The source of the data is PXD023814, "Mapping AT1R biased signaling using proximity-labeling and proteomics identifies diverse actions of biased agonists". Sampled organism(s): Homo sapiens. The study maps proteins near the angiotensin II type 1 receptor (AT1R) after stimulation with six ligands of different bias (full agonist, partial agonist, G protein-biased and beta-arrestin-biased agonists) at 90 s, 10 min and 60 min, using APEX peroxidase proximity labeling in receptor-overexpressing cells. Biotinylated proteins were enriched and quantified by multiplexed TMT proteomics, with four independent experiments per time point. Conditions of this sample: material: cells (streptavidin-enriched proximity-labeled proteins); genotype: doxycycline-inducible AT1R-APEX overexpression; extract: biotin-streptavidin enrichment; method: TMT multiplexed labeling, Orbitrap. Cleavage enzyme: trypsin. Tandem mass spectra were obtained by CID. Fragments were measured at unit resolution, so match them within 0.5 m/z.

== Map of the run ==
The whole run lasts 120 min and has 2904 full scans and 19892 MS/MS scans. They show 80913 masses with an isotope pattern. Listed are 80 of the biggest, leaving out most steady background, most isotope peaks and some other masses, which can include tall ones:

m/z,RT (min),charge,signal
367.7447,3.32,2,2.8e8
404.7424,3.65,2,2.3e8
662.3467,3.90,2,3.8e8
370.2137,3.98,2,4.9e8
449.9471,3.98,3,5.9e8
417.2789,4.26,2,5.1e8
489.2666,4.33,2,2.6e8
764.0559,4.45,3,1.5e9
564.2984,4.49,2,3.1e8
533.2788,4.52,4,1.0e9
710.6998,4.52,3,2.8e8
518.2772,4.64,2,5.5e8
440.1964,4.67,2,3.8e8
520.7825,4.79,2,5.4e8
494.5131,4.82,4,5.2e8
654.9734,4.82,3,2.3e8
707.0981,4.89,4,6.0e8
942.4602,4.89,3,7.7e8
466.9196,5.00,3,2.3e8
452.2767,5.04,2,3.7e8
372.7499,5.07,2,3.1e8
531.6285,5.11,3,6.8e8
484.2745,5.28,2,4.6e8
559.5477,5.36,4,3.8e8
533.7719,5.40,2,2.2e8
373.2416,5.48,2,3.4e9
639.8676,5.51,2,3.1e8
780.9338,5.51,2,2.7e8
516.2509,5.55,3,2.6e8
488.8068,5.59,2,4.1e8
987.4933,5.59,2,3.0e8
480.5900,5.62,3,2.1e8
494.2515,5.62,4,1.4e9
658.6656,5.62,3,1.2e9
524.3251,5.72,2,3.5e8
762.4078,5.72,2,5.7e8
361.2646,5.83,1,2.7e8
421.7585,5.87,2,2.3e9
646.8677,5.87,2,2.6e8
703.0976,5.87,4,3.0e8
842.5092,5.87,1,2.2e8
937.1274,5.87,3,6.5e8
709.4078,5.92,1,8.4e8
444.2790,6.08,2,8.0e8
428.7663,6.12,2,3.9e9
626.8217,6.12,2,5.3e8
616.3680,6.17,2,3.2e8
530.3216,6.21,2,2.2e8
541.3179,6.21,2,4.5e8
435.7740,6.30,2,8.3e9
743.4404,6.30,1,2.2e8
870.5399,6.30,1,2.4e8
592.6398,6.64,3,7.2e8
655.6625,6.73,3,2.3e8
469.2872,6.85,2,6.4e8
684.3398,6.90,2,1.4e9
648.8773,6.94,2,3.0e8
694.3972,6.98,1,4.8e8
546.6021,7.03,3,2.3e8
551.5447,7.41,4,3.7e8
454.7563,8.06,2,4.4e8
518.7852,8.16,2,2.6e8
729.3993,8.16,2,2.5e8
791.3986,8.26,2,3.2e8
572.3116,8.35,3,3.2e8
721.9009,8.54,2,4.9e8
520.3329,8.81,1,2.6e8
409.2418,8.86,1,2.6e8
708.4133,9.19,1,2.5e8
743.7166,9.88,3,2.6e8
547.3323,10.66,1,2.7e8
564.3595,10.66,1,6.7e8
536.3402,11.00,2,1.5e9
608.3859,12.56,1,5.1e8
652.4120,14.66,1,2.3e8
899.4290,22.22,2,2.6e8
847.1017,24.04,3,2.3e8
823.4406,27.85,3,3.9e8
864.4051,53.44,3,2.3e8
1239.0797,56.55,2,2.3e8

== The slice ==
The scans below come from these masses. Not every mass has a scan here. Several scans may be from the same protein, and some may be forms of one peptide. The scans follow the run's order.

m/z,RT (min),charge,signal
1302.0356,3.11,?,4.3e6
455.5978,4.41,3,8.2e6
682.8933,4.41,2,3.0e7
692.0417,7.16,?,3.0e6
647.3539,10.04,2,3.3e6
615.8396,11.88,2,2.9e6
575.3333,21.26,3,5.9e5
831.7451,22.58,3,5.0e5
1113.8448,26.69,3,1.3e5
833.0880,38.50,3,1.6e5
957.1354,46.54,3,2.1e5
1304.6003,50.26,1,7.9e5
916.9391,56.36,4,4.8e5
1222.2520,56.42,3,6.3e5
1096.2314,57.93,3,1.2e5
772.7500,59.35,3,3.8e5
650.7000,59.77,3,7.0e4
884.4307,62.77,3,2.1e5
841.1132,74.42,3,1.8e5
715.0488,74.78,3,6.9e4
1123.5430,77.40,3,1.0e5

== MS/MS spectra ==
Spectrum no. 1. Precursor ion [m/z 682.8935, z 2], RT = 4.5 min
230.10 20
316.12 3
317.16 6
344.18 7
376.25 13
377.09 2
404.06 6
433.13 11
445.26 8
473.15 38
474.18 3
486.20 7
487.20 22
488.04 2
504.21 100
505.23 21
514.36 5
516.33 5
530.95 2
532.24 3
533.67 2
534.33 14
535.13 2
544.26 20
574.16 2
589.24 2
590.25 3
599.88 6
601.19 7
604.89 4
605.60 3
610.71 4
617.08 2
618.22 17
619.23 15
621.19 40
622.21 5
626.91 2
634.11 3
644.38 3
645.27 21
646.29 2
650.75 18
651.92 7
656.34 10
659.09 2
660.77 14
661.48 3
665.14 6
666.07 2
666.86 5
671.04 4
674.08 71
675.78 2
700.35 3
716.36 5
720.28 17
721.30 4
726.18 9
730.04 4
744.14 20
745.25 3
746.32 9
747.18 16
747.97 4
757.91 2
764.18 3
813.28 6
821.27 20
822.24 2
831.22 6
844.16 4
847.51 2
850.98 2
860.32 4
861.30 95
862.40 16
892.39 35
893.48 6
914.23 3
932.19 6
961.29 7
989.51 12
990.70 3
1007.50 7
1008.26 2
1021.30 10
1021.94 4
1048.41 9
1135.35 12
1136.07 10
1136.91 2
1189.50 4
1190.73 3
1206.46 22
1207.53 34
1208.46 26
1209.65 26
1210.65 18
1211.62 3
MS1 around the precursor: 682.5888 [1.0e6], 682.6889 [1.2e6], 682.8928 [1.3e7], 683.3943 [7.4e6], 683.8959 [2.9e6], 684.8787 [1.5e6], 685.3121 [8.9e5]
Sequence: [TMT6plex]-NEATVSTGK[TMT6plex]
Assignment confidence: near certain
Interpreted peaks: a1 = 316.12 | b1 = 344.18 | y1 = 376.25 | y1 13C = 377.09 | y2 = 433.13 | a2 = 445.26 | b2 = 473.15 | b2 13C = 474.18 | y3 = 534.33 | b3 = 544.26 | y4 = 621.19 | y4 13C = 622.21 | b4 = 645.27 | b4 13C = 646.29 | precursor-H2O++ = 674.08 | y5 = 720.28 | y5 13C = 721.30 | b5-H2O = 726.18 | b5 = 744.14 | b5 13C = 745.25 | b6-H2O = 813.28 | y6 = 821.27 | y6 13C = 822.24 | b6 = 831.22 | y7 = 892.39 | y7 13C = 893.48 | b8 = 989.51 | b8 13C = 990.70 | y8 = 1021.30

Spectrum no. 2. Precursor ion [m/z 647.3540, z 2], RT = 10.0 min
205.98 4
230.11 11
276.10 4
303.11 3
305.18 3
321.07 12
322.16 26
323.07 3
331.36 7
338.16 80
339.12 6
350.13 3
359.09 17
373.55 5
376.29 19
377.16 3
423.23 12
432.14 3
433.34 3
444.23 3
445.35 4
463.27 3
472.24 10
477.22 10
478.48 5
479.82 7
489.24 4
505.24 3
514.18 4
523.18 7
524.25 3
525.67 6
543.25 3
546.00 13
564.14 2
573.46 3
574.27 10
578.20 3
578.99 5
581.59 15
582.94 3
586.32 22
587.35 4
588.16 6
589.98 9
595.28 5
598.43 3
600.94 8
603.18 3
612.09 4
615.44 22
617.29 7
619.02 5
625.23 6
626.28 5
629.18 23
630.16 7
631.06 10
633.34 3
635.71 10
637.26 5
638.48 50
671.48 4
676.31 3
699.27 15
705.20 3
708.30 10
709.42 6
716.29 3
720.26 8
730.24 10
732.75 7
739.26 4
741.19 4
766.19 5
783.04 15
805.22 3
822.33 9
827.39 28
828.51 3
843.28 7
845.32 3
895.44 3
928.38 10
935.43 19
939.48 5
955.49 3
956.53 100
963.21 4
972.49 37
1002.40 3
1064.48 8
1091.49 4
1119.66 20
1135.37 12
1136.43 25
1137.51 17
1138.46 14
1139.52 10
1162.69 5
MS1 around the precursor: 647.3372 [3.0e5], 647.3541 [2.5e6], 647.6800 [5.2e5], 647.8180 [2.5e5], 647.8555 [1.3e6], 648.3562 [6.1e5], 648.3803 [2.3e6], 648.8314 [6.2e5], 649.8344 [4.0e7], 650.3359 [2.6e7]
Sequence: [TMT6plex]-ELNLQEYR
Assignment confidence: near certain
Interpreted peaks: y2-NH3 = 321.07 | y2 = 338.16 | b1 = 359.09 | a2 = 444.23 | b2 = 472.24 | y4-NH3 = 578.20 | b3 = 586.32 | b3 13C = 587.35 | y4 = 595.28 | precursor-H2O++ = 638.48 | b4 = 699.27 | y5 = 708.30 | y5 13C = 709.42 | y6 = 822.33 | b5 = 827.39 | b5 13C = 828.51 | y7 = 935.43 | b6-NH3 = 939.48 | b6 = 956.53 | b7 = 1119.66

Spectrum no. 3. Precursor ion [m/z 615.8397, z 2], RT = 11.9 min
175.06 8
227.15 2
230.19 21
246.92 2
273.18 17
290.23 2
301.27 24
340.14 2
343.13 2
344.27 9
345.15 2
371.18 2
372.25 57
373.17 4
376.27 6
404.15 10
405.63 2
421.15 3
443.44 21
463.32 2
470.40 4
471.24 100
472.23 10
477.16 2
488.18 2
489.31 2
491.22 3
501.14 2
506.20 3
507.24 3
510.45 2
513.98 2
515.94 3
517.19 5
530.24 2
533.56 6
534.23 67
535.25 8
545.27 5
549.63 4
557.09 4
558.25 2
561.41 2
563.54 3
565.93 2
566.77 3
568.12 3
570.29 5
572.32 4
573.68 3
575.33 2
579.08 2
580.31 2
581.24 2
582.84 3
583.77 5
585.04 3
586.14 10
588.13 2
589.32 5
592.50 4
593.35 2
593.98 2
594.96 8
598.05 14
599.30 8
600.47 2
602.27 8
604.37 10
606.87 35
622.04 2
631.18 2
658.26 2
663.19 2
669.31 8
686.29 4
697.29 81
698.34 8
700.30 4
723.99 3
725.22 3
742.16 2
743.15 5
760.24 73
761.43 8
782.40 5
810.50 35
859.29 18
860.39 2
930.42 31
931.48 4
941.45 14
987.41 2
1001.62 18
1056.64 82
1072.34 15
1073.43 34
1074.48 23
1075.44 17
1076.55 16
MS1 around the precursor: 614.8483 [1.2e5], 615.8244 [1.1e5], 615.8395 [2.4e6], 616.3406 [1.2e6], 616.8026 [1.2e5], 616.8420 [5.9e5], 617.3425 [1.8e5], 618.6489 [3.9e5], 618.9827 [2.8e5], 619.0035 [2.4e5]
Sequence: [TMT6plex]-AAVPEIMDR
Assignment confidence: near certain
Interpreted peaks: y1 = 175.06 | a1 = 273.18 | y2 = 290.23 | b1 = 301.27 | a2 = 344.27 | b2 = 372.25 | b2 13C = 373.17 | y3-NH3 = 404.15 | y3 = 421.15 | a3 = 443.44 | b3 = 471.24 | b3 13C = 472.23 | y4-NH3 = 517.19 | y4 = 534.23 | y4 13C = 535.25 | precursor-H2O++ = 606.87 | b5 = 697.29 | b5 13C = 698.34 | y6 = 760.24 | y6 13C = 761.43 | b6 = 810.50 | y7 = 859.29 | y7 13C = 860.39 | y8 = 930.42 | y8 13C = 931.48 | b7 = 941.45 | b8 = 1056.64

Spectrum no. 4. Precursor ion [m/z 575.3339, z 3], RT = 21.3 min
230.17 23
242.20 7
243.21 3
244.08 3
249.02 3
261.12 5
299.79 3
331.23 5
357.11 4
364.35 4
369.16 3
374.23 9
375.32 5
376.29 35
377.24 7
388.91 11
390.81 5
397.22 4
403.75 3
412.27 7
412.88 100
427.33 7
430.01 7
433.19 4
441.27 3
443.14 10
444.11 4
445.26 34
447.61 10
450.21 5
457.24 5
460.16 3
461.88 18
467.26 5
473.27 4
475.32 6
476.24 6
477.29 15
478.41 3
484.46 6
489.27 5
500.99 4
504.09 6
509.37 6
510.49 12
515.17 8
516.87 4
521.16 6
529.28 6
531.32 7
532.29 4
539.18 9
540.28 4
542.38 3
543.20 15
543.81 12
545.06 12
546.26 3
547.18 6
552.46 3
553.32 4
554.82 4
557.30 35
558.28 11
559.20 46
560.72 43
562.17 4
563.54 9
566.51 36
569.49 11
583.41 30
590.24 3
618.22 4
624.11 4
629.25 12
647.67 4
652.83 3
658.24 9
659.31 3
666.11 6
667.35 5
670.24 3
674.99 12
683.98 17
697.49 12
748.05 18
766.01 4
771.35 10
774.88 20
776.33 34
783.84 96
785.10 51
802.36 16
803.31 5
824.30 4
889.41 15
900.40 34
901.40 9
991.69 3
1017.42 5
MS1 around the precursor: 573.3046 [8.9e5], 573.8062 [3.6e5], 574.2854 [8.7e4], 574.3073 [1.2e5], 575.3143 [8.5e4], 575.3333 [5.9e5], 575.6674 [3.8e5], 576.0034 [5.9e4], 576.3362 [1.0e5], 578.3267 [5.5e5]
Sequence: [TMT6plex]-TVEVLEPEVTK[TMT6plex] plus a sodium ion in place of a proton (+21.982 Da), site not determined
Assignment confidence: very likely
Interpreted peaks: b1 = 331.23 | y1 = 376.29 | y1 13C = 377.24 | y5++ = 412.88 | y2 or y6++ = 477.29 | a3 = 531.32 | b3 = 559.20 | precursor-H2O+++ = 569.49 | y8++ = 583.41 | b4 = 658.24 | b4 13C = 659.31 | b10++ = 674.99 | y10++ = 697.49 | b5 = 771.35 | b6 = 900.40 | b6 13C = 901.40

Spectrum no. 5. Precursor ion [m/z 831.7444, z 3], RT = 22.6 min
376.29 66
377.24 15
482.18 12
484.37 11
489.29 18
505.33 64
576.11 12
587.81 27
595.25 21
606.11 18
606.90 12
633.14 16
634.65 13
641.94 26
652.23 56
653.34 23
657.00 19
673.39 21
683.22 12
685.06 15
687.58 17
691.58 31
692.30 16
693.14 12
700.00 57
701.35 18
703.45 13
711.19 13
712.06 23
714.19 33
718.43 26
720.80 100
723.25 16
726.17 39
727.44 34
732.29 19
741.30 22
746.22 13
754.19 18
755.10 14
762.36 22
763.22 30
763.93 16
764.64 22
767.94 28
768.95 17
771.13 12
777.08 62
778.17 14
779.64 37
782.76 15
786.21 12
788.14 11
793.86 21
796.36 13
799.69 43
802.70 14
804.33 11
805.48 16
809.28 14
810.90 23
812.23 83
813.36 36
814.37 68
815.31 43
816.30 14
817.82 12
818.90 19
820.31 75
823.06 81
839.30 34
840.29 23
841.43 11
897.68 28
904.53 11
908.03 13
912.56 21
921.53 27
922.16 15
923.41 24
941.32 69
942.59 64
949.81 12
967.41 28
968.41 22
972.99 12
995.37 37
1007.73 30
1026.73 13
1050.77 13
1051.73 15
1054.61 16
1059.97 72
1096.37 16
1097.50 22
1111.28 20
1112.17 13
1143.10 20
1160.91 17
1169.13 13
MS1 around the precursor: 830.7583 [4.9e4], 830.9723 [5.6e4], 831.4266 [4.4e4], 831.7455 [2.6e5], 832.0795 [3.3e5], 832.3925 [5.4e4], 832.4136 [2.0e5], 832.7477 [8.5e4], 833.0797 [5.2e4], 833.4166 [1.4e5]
Sequence: [TMT6plex]-HDIMIQEN[Deamidated]GNGLEC[Carbamidomethyl]FEK[TMT6plex]
Assignment confidence: likely
Runners-up: [TMT6plex]-HDIMIQENGN[Deamidated]GLEC[Carbamidomethyl]FEK[TMT6plex] (long shot)
Interpreted peaks under the best match: y1 = 376.29 | y1 13C = 377.24 | b2 = 482.18 | b6++ = 484.37 | y2 = 505.33 | b3 = 595.25 | b8++ = 606.11 | b9++ = 634.65 | y9++ = 641.94 | y3 = 652.23 | y3 13C = 653.34 | b10++ = 691.58 | b11++ = 720.80 | b4 = 726.17 | y11++ = 763.93 | b12++ = 777.08 | y4 = 812.23 | y4 13C = 813.36 | b5 = 839.30 | b5 13C = 840.29 | b14++ = 921.53 | y5 = 941.32 | y14++ = 949.81 | b6 = 967.41 | b6 13C = 968.41 | b15++ = 995.37 | b16++ = 1059.97 | b7 = 1096.37 | y7 = 1111.28 | y7 13C = 1112.17

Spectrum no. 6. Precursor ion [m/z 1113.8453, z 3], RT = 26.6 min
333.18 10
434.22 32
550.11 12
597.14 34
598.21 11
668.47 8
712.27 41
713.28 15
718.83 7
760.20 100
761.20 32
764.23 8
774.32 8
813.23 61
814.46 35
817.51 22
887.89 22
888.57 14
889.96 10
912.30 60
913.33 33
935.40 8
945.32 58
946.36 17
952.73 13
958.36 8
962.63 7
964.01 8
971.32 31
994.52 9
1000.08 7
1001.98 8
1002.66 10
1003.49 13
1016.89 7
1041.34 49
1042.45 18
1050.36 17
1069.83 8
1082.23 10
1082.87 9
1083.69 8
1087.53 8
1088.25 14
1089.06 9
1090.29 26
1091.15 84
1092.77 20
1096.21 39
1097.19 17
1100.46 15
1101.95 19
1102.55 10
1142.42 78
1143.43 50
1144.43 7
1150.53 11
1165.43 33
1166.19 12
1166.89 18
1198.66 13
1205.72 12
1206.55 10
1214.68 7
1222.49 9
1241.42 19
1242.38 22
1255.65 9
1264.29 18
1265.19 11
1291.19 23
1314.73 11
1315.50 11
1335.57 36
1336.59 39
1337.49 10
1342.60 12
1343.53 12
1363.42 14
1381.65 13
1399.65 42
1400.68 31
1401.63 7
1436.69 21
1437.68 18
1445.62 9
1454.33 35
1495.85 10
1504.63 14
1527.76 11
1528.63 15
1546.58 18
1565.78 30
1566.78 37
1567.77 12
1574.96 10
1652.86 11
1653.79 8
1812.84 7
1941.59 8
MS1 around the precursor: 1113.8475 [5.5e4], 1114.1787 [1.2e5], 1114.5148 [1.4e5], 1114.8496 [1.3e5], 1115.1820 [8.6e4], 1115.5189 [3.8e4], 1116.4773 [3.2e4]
Sequence: [TMT6plex]-C[Carbamidomethyl]C[Carbamidomethyl]PIGQGYGLTESC[Carbamidomethyl]GAGTVTEVTDYTTGR
Assignment confidence: near certain
Interpreted peaks: y3 = 333.18 | y4 = 434.22 | b2 = 550.11 | y5 = 597.14 | y5 13C = 598.21 | y6 = 712.27 | y6 13C = 713.28 | b11++ = 718.83 | b4 = 760.20 | b4 13C = 761.20 | y15++ = 764.23 | y7 = 813.23 | y17++ = 887.89 | y8 = 912.30 | y8 13C = 913.33 | b15++ = 935.40 | b6 = 945.32 | b6 13C = 946.36 | y18++ = 952.73 | b16++ = 971.32 | y9 = 1041.34 | y9 13C = 1042.45 | b18++ or y20-H2O++ = 1050.36 | y21++ = 1088.25 | y10 = 1142.42 | y10 13C = 1143.43 | b8 = 1165.43 | b21++ = 1214.68 | b9 = 1222.49 | y11 = 1241.42 | b22++ = 1264.29 | b23++ = 1314.73 | b10 = 1335.57 | y12 = 1342.60 | y12 13C = 1343.53 | y13-H2O = 1381.65 | y13 = 1399.65 | y13 13C = 1400.68 | b11 = 1436.69 | b11 13C = 1437.68 | b26++ = 1504.63 | y15 = 1527.76 | b14 = 1812.84

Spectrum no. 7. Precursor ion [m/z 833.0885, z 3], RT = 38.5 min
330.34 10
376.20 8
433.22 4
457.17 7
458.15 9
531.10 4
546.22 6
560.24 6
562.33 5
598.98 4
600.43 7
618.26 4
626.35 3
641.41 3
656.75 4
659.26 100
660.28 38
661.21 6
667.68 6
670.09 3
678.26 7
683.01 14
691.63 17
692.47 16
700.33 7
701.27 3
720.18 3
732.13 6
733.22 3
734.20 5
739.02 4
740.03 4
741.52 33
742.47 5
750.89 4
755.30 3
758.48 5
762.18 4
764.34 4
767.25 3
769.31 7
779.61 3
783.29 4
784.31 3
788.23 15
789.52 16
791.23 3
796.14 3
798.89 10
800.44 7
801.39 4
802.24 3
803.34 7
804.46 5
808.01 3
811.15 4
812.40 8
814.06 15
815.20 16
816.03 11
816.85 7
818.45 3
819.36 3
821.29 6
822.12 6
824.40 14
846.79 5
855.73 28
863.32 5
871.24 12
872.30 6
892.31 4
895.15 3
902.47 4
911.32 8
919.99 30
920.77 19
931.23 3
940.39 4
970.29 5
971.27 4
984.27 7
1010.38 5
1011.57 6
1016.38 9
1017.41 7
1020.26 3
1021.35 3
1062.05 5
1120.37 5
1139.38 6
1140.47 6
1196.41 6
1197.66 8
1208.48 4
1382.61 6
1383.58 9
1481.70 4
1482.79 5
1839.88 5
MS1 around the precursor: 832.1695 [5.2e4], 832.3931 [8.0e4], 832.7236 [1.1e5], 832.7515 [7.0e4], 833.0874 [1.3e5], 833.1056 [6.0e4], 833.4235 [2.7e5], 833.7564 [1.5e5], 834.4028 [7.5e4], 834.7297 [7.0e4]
Sequence: [TMT6plex]-TTGASDTFEGWVDLEPEGK[TMT6plex]
Assignment confidence: near certain
Interpreted peaks: y4++ = 330.34 | y1 = 376.20 | y2 = 433.22 | b4 = 560.24 | y3 = 562.33 | y4 = 659.26 | y4 13C = 660.28 | b11-H2O++ = 683.01 | b11++ = 691.63 | b12++ = 741.52 | b6 = 762.18 | y5 = 788.23 | b13++ = 798.89 | b14++ = 855.73 | b7 = 863.32 | b15-H2O++ or b15-NH3++ = 911.32 | b15++ = 919.99 | b8 = 1010.38 | y7 = 1016.38 | y7 13C = 1017.41 | b9 = 1139.38 | b10 = 1196.41 | b11 = 1382.61 | b12 = 1481.70

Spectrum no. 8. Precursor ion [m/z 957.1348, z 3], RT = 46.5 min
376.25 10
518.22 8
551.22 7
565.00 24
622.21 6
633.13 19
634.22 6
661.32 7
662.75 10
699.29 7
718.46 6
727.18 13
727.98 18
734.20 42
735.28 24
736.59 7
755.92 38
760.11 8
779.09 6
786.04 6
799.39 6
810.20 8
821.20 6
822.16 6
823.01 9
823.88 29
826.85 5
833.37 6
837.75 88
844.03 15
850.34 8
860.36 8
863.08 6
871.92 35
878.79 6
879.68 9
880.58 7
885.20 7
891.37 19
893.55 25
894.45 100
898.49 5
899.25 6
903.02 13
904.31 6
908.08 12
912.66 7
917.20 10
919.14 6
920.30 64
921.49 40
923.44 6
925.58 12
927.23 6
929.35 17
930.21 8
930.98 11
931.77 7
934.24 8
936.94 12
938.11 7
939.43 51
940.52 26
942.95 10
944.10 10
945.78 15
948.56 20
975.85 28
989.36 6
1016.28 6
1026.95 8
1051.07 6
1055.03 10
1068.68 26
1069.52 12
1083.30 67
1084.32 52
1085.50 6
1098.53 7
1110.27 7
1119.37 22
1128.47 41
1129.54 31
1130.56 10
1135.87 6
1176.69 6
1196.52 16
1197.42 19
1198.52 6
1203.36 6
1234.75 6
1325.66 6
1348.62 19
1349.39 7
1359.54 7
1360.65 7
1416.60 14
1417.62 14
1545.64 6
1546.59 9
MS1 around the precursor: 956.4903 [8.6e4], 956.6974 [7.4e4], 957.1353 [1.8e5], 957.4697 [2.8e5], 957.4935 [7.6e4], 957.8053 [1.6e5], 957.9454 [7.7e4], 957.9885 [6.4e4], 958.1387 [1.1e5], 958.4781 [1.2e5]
Sequence: [TMT6plex]-HAIAIDYDPVEGYIYWTDDEVR
Assignment confidence: near certain
Interpreted peaks: y4 = 518.22 | b3 = 551.22 | b8++ = 565.00 | b4 = 622.21 | y5 = 633.13 | y5 13C = 634.22 | b10++ = 662.75 | b11++ = 727.18 | y6 = 734.20 | b12++ = 755.92 | y13++ = 823.01 | b13++ = 837.75 | b6 = 850.34 | b14++ = 894.45 | y7 = 920.30 | y7 13C = 921.49 | y15++ = 929.35 | b15++ = 975.85 | b16++ = 1068.68 | y8 = 1083.30 | y8 13C = 1084.32 | b17++ = 1119.37 | b8 = 1128.47 | b8 13C = 1129.54 | b18++ = 1176.69 | y9 = 1196.52 | y10 = 1359.54 | y10 13C = 1360.65 | y11 = 1416.60 | y11 13C = 1417.62 | y12 = 1545.64

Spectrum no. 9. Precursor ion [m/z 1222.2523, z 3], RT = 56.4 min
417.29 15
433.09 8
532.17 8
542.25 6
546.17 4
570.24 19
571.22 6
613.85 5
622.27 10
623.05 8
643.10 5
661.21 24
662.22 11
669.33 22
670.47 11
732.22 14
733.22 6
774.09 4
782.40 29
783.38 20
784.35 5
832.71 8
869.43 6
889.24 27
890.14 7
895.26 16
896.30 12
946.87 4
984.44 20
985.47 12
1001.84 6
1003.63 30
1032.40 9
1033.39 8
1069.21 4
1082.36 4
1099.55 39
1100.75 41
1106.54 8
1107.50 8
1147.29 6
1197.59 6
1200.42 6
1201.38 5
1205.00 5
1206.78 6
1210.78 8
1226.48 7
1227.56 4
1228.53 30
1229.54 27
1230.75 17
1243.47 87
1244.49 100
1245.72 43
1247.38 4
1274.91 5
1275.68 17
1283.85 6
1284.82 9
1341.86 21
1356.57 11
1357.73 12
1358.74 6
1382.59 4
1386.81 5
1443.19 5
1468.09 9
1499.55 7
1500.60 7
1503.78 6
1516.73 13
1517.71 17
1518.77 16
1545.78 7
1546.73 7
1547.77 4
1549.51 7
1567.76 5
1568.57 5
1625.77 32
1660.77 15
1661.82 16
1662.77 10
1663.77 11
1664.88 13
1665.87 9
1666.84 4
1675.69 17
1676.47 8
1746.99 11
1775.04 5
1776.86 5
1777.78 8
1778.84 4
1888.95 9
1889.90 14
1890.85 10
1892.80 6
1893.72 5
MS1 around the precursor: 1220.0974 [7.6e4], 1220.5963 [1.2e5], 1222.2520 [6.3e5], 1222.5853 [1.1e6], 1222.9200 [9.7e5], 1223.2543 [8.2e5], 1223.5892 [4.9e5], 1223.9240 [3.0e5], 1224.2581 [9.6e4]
Sequence: [TMT6plex]-SPGVVISDDEPGYDLDLFC[Carbamidomethyl]IPNHYAEDLER
Assignment confidence: near certain
Interpreted peaks: y3 = 417.29 | y4 = 532.17 | a4 = 542.25 | b4 = 570.24 | b4 13C = 571.22 | y10++ = 622.27 | y5 = 661.21 | y5 13C = 662.22 | b5 = 669.33 | b5 13C = 670.47 | y6 = 732.22 | y6 13C = 733.22 | b6 = 782.40 | b7 = 869.43 | y7 = 895.26 | y15++ = 946.87 | b8 = 984.44 | b8 13C = 985.47 | y8 = 1032.40 | y8 13C = 1033.39 | b9 = 1099.55 | y10-NH3 = 1226.48 | y10-NH3 13C = 1227.56 | b10 = 1228.53 | b10 13C = 1229.54 | y10 = 1243.47 | y11 = 1356.57 | b12 = 1382.59 | y12-NH3 = 1499.55 | y12-NH3 13C = 1500.60 | y12 = 1516.73 | a13 = 1517.71 | b13 = 1545.78 | b13 13C = 1546.73 | y28++ = 1625.77 | b14 = 1660.77 | b14 13C = 1661.82 | y14 = 1776.86 | b16 = 1888.95

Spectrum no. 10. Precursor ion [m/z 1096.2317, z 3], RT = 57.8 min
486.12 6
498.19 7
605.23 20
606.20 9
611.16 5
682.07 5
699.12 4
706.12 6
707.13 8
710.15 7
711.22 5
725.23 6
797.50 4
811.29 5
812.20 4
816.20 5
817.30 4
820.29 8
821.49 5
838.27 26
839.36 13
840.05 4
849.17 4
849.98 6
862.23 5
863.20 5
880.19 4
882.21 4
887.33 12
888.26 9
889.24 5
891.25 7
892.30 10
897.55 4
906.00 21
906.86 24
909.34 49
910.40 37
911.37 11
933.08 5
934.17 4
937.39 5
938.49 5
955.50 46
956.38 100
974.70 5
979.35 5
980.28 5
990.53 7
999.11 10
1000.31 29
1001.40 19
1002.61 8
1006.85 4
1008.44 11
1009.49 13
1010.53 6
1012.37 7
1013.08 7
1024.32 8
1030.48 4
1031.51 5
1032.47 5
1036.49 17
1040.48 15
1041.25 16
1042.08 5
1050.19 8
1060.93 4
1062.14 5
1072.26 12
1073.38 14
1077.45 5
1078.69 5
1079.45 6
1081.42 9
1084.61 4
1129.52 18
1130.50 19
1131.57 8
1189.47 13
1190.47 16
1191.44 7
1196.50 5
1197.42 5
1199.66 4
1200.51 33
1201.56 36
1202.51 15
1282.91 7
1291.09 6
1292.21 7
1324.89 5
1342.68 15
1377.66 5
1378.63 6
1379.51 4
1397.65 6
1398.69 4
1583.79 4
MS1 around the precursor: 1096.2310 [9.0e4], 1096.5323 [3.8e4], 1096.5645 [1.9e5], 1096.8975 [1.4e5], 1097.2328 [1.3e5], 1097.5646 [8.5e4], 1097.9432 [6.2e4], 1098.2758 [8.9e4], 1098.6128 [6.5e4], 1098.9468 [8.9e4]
Sequence: [TMT6plex]-C[Carbamidomethyl]GQQLAIEAPVDADLVSTVPESATPAALAY
Assignment confidence: very likely
Interpreted peaks: y6 = 605.23 | y6 13C = 606.20 | b6 = 887.33 | b15++ = 906.00 | b16++ = 955.50 | b17++ = 999.11 | b7 = 1000.31 | b7 13C = 1001.40 | b18-H2O++ = 1040.48 | b8 = 1129.52 | y12 = 1189.47 | b9 = 1200.51 | b23++ = 1291.09 | y14 = 1377.66 | b11-H2O = 1378.63 | b11-H2O 13C = 1379.51

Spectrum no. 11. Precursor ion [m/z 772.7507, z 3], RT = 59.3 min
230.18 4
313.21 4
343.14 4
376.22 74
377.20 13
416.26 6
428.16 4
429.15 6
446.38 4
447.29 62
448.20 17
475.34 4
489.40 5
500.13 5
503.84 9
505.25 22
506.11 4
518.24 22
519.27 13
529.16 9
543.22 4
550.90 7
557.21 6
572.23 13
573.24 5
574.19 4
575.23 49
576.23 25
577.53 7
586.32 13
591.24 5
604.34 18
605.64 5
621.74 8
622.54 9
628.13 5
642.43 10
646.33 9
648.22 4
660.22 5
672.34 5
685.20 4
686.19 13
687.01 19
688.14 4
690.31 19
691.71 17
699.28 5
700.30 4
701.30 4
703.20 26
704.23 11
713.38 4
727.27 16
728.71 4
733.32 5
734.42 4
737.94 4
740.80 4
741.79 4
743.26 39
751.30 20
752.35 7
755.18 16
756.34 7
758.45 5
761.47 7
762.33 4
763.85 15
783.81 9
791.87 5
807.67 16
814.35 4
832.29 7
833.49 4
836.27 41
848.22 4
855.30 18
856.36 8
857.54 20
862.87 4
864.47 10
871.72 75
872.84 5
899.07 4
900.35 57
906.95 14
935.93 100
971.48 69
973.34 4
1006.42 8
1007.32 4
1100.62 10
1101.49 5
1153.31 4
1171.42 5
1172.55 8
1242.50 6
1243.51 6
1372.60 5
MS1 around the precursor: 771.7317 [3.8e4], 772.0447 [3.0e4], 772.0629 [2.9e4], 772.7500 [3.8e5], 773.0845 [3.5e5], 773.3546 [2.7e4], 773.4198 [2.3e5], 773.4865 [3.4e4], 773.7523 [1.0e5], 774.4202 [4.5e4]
Sequence: [TMT6plex]-DDIDLDALAAEIEGAGAAK[TMT6plex]
Assignment confidence: near certain
Interpreted peaks: y1 = 376.22 | y1 13C = 377.20 | y2 = 447.29 | y2 13C = 448.20 | y3 = 518.24 | y9-NH3++ or y9-H2O++ = 529.16 | y4 = 575.23 | b9++ = 586.32 | b10++ = 621.74 | y5 = 646.33 | b11++ = 686.19 | y6 = 703.20 | y6 13C = 704.23 | b12++ = 743.26 | y14++ = 758.45 | b13++ = 807.67 | y7-H2O = 814.35 | y7 = 832.29 | y7 13C = 833.49 | b14++ = 836.27 | b15++ = 871.72 | b16++ = 900.35 | b17++ = 935.93 | b18++ = 971.48 | b8 = 1100.62 | b8 13C = 1101.49 | b9 = 1171.42 | b10 = 1242.50 | b10 13C = 1243.51

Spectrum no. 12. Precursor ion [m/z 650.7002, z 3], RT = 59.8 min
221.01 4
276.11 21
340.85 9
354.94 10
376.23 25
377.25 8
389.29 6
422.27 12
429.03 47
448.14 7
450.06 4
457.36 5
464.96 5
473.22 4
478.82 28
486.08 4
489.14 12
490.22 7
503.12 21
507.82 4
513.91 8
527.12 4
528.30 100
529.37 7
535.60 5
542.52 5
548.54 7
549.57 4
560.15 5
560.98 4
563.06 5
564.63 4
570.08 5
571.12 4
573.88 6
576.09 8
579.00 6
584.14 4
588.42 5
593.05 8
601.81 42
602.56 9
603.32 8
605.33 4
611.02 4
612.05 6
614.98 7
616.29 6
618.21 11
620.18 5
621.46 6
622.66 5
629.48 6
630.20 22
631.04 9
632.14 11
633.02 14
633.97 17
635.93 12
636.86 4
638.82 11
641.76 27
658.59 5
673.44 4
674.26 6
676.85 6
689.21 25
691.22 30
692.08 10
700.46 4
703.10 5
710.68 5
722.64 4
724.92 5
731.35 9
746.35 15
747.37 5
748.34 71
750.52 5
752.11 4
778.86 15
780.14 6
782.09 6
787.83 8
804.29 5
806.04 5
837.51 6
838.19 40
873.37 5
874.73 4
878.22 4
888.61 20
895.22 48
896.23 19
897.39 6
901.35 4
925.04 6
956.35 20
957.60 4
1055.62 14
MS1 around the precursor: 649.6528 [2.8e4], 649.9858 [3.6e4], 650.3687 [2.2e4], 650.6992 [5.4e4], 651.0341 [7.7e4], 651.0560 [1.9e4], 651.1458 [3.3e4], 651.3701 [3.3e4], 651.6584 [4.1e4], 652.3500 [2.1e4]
Sequence: [TMT6plex]-AQFIGPLVFGGMNLTR
Assignment confidence: near certain
Interpreted peaks: y2 = 276.11 | b6++ = 422.27 | b2 = 429.03 | b7++ = 478.82 | y4 = 503.12 | b8++ = 528.30 | b3 = 576.09 | b9++ = 601.81 | y11++ = 602.56 | b10++ = 630.20 | y5 = 633.97 | b4 = 689.21 | y6 = 691.22 | y6 13C = 692.08 | b5 = 746.35 | b5 13C = 747.37 | y7 = 748.34 | b14++ = 838.19 | b15++ = 888.61 | y8 = 895.22 | y8 13C = 896.23 | b7 = 956.35 | b8 = 1055.62

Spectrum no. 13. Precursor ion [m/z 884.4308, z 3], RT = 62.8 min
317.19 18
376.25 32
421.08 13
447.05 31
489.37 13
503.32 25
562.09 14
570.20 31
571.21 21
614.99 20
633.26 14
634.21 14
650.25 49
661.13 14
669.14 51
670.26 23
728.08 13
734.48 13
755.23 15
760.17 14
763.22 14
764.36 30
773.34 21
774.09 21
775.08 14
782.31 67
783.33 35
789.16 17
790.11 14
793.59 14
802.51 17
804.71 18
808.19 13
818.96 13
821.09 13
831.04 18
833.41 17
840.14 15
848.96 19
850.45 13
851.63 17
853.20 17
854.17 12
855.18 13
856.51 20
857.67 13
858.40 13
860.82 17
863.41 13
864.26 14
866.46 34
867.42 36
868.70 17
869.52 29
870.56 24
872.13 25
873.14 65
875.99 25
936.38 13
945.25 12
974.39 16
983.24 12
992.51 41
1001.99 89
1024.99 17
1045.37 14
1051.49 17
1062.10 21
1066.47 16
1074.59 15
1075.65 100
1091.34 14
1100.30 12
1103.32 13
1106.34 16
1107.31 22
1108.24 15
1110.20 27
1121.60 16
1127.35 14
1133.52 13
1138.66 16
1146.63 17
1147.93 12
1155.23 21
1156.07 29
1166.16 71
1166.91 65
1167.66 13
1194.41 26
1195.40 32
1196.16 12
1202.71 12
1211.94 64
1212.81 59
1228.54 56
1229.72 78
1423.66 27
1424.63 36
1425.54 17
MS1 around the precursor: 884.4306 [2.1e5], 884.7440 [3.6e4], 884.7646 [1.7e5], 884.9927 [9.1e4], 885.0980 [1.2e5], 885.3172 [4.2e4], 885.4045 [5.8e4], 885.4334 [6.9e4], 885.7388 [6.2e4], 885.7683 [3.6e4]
Relative to scan 9, the neutral mass is about 1013.46 Da lighter. The peaks in common include scan 9's b4, b5, b6, b7 and b10. Shifted by that mass: that scan's y12 to 503.32 (y4 here), y14 to 763.22 (y6 here).
Sequence: [TMT6plex]-SPGVVISDDEPGYDLDLFC[Carbamidomethyl]IPN
Assignment confidence: very likely
Interpreted peaks: b1 = 317.19 | y4 = 503.32 | b4 = 570.20 | y5 = 650.25 | b5 = 669.14 | b5 13C = 670.26 | y6 = 763.22 | b13-H2O++ or b6-H2O = 764.36 | b13++ = 773.34 | b6 = 782.31 | b6 13C = 783.33 | b14++ = 831.04 | b7 = 869.52 | y8-NH3 = 974.39 | b17-H2O++ = 992.51 | b17++ = 1001.99 | y9 = 1106.34 | b19++ = 1155.23 | b20++ = 1211.94 | b10 = 1228.54 | y12 = 1423.66

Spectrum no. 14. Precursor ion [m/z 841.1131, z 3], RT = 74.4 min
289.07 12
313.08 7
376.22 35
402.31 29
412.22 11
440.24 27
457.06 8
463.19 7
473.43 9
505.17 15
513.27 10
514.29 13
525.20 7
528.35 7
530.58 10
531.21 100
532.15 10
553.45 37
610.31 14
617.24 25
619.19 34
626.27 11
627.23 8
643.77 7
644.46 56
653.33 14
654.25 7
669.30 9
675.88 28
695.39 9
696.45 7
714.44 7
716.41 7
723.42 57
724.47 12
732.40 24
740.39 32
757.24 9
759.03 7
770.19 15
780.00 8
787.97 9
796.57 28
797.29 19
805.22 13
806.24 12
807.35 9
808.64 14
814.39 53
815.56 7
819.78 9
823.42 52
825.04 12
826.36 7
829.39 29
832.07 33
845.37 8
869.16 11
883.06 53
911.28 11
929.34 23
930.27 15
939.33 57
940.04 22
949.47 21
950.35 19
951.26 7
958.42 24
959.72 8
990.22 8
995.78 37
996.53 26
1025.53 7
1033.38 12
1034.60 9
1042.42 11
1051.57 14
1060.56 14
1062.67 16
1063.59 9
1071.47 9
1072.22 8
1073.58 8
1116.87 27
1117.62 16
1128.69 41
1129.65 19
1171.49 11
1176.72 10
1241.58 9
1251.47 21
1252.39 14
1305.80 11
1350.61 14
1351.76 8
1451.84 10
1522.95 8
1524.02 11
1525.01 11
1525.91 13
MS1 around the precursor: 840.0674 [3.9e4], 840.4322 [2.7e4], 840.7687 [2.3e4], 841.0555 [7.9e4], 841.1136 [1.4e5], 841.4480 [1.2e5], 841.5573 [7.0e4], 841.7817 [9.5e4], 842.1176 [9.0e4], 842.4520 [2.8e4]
Sequence: [TMT6plex]-FESEDLTSIVELDGLLEINR
Assignment confidence: near certain
Interpreted peaks: y2 = 289.07 | y3 = 402.31 | y4-NH3 = 514.29 | y4 = 531.21 | y4 13C = 532.15 | y5-H2O or b9++ = 626.27 | y5 = 644.46 | b10++ = 675.88 | b11++ = 740.39 | y6 = 757.24 | b12-H2O++ = 787.97 | y7-NH3 or b12++ = 797.29 | y7 = 814.39 | y7 13C = 815.56 | b13-H2O++ = 845.37 | b14++ = 883.06 | y8 = 929.34 | y8 13C = 930.27 | b15++ = 939.33 | b16++ = 995.78 | y9-NH3 = 1025.53 | b7-H2O = 1033.38 | y9 = 1042.42 | b7 or b17-H2O++ = 1051.57 | b17++ = 1060.56 | b18++ = 1116.87 | y10 = 1171.49 | b9 = 1251.47 | b9 13C = 1252.39 | b10 = 1350.61 | b10 13C = 1351.76

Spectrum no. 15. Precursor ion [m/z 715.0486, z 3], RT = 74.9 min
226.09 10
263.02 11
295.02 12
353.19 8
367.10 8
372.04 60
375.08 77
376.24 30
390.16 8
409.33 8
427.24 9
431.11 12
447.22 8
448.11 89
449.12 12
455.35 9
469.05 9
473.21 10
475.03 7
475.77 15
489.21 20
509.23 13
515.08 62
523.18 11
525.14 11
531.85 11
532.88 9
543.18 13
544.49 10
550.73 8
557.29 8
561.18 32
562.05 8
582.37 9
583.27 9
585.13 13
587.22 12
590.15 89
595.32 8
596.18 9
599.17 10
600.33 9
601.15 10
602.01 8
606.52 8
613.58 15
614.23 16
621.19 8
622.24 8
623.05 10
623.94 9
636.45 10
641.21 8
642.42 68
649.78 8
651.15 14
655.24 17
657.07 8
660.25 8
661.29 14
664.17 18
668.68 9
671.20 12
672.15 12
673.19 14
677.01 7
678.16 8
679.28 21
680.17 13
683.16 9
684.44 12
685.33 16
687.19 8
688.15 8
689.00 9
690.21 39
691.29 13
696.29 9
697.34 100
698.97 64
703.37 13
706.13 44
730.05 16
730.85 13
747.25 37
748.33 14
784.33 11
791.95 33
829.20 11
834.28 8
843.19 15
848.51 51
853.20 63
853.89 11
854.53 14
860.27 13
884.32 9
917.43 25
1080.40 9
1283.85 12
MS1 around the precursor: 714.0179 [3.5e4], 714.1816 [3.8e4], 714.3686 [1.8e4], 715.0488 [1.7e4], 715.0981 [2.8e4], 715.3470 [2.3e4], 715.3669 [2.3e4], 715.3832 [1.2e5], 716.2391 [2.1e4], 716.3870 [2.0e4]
Sequence: [TMT6plex]-SPYLYPLYGLGELPQGF
Assignment confidence: near certain
Interpreted peaks: y4-NH3 = 431.11 | y4 = 448.11 | y4 13C = 449.12 | y5-H2O = 543.18 | y5 = 561.18 | y5 13C = 562.05 | b8++ = 614.23 | b9++ = 642.42 | y6-NH3 = 673.19 | y6 = 690.21 | y6 13C = 691.29 | b10++ = 698.97 | y7 = 747.25 | y7 13C = 748.33 | b12++ = 791.95 | b13++ = 848.51 | y8 = 860.27 | y9 = 917.43 | y10 = 1080.40

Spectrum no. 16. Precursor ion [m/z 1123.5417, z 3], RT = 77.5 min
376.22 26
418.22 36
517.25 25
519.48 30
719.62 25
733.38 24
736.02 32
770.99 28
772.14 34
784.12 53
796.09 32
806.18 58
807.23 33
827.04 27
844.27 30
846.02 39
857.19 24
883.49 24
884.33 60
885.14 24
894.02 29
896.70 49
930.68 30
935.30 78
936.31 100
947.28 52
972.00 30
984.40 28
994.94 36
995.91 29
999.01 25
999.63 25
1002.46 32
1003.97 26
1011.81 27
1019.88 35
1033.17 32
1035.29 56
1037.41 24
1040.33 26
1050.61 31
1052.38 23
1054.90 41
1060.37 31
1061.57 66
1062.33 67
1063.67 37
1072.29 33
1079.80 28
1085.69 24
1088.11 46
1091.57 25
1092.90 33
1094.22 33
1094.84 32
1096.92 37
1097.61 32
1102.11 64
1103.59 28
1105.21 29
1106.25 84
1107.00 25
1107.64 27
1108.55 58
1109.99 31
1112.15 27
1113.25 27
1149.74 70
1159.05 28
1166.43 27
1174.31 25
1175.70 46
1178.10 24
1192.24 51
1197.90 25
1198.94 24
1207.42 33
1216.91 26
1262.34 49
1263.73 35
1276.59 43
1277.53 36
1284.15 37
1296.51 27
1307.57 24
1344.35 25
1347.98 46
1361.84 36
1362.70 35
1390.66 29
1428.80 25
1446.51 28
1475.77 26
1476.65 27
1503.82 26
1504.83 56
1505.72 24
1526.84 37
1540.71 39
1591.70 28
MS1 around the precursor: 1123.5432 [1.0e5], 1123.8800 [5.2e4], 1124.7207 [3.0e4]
Sequence: [TMT6plex]-GTMSLQDVLTDLSAESEVLDVEC[Carbamidomethyl]EVQDR selected as M+1
Assignment confidence: very likely
Interpreted peaks: y3 = 418.22 | y4 = 517.25 | y6 = 806.18 | y6 13C = 807.23 | b16-H2O++ = 930.68 | y7 = 935.30 | b17++ = 1003.97 | b8 = 1061.57 | y19++ = 1097.61 | b19++ = 1109.99 | b21++ = 1216.91 | y10 = 1262.34 | b23++ = 1361.84 | b11 = 1390.66 | b25++ or a12 = 1475.77 | b12 = 1503.82

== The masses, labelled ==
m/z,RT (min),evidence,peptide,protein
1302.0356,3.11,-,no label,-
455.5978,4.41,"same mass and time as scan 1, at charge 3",[TMT6plex]-NEATVSTGK[TMT6plex],HBS1L
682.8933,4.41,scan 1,[TMT6plex]-NEATVSTGK[TMT6plex],HBS1L
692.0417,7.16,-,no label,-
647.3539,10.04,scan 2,[TMT6plex]-ELNLQEYR,LRP6
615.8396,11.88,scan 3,[TMT6plex]-AAVPEIMDR,ACSL4 (or a close relative)
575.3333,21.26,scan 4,"[TMT6plex]-TVEVLEPEVTK[TMT6plex] and a sodium ion in place of a proton (+21.982 Da), position not fixed by the fragments",CYFIP1 (or a close relative)
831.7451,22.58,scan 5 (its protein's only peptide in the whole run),[TMT6plex]-HDIMIQEN[Deamidated]GNGLEC[Carbamidomethyl]FEK[TMT6plex] (site uncertain),PPAT (rests on one peptide)
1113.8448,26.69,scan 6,[TMT6plex]-C[Carbamidomethyl]C[Carbamidomethyl]PIGQGYGLTESC[Carbamidomethyl]GAGTVTEVTDYTTGR,ACSL4
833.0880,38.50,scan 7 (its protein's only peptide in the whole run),[TMT6plex]-TTGASDTFEGWVDLEPEGK[TMT6plex],PRKCH (rests on one peptide)
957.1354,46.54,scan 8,[TMT6plex]-HAIAIDYDPVEGYIYWTDDEVR,LRP6
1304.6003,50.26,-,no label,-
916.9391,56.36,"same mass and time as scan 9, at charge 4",[TMT6plex]-SPGVVISDDEPGYDLDLFC[Carbamidomethyl]IPNHYAEDLER,HPRT1
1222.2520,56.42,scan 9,[TMT6plex]-SPGVVISDDEPGYDLDLFC[Carbamidomethyl]IPNHYAEDLER,HPRT1
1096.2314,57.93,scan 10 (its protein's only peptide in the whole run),[TMT6plex]-C[Carbamidomethyl]GQQLAIEAPVDADLVSTVPESATPAALAY,PPAT (rests on one peptide)
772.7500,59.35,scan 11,[TMT6plex]-DDIDLDALAAEIEGAGAAK[TMT6plex],EIF5B
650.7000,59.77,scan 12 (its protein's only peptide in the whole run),[TMT6plex]-AQFIGPLVFGGMNLTR,PDCL3 (rests on one peptide)
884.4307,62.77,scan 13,[TMT6plex]-SPGVVISDDEPGYDLDLFC[Carbamidomethyl]IPN,HPRT1
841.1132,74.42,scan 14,[TMT6plex]-FESEDLTSIVELDGLLEINR,CYFIP1
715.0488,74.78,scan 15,[TMT6plex]-SPYLYPLYGLGELPQGF,GDI2 (or a close relative)
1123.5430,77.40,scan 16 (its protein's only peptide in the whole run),[TMT6plex]-GTMSLQDVLTDLSAESEVLDVEC[Carbamidomethyl]EVQDR selected as M+1,DAGLB (rests on one peptide)

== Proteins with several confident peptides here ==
- Scans 2 and 8: 2 peptides of Low-density lipoprotein receptor-related protein 6 (LRP6, O75581). These scans cover residues 361-382 and 1196-1203 of its 1613 residues.
- Scans 3 and 6: 2 peptides of Long-chain-fatty-acid--CoA ligase 4 (ACSL4, O60488). These scans cover residues 372-380 and 459-487 of its 711 residues. 1 of the peptides could also come from a close relative.
- Scans 4 and 14: 2 peptides of Cytoplasmic FMR1-interacting protein 1 (CYFIP1, Q7L576). These scans cover residues 111-121 and 787-806 of its 1253 residues. 1 of the peptides could also come from a close relative.
- Scans 5 and 10: 2 peptides of Amidophosphoribosyltransferase (PPAT, Q06203). These scans cover residues 306-335 and 483-499 of its 517 residues.
- Scans 9 and 13: 2 peptides of Hypoxanthine-guanine phosphoribosyltransferase (HPRT1, P00492). These scans cover residues 5-34 of its 218 residues.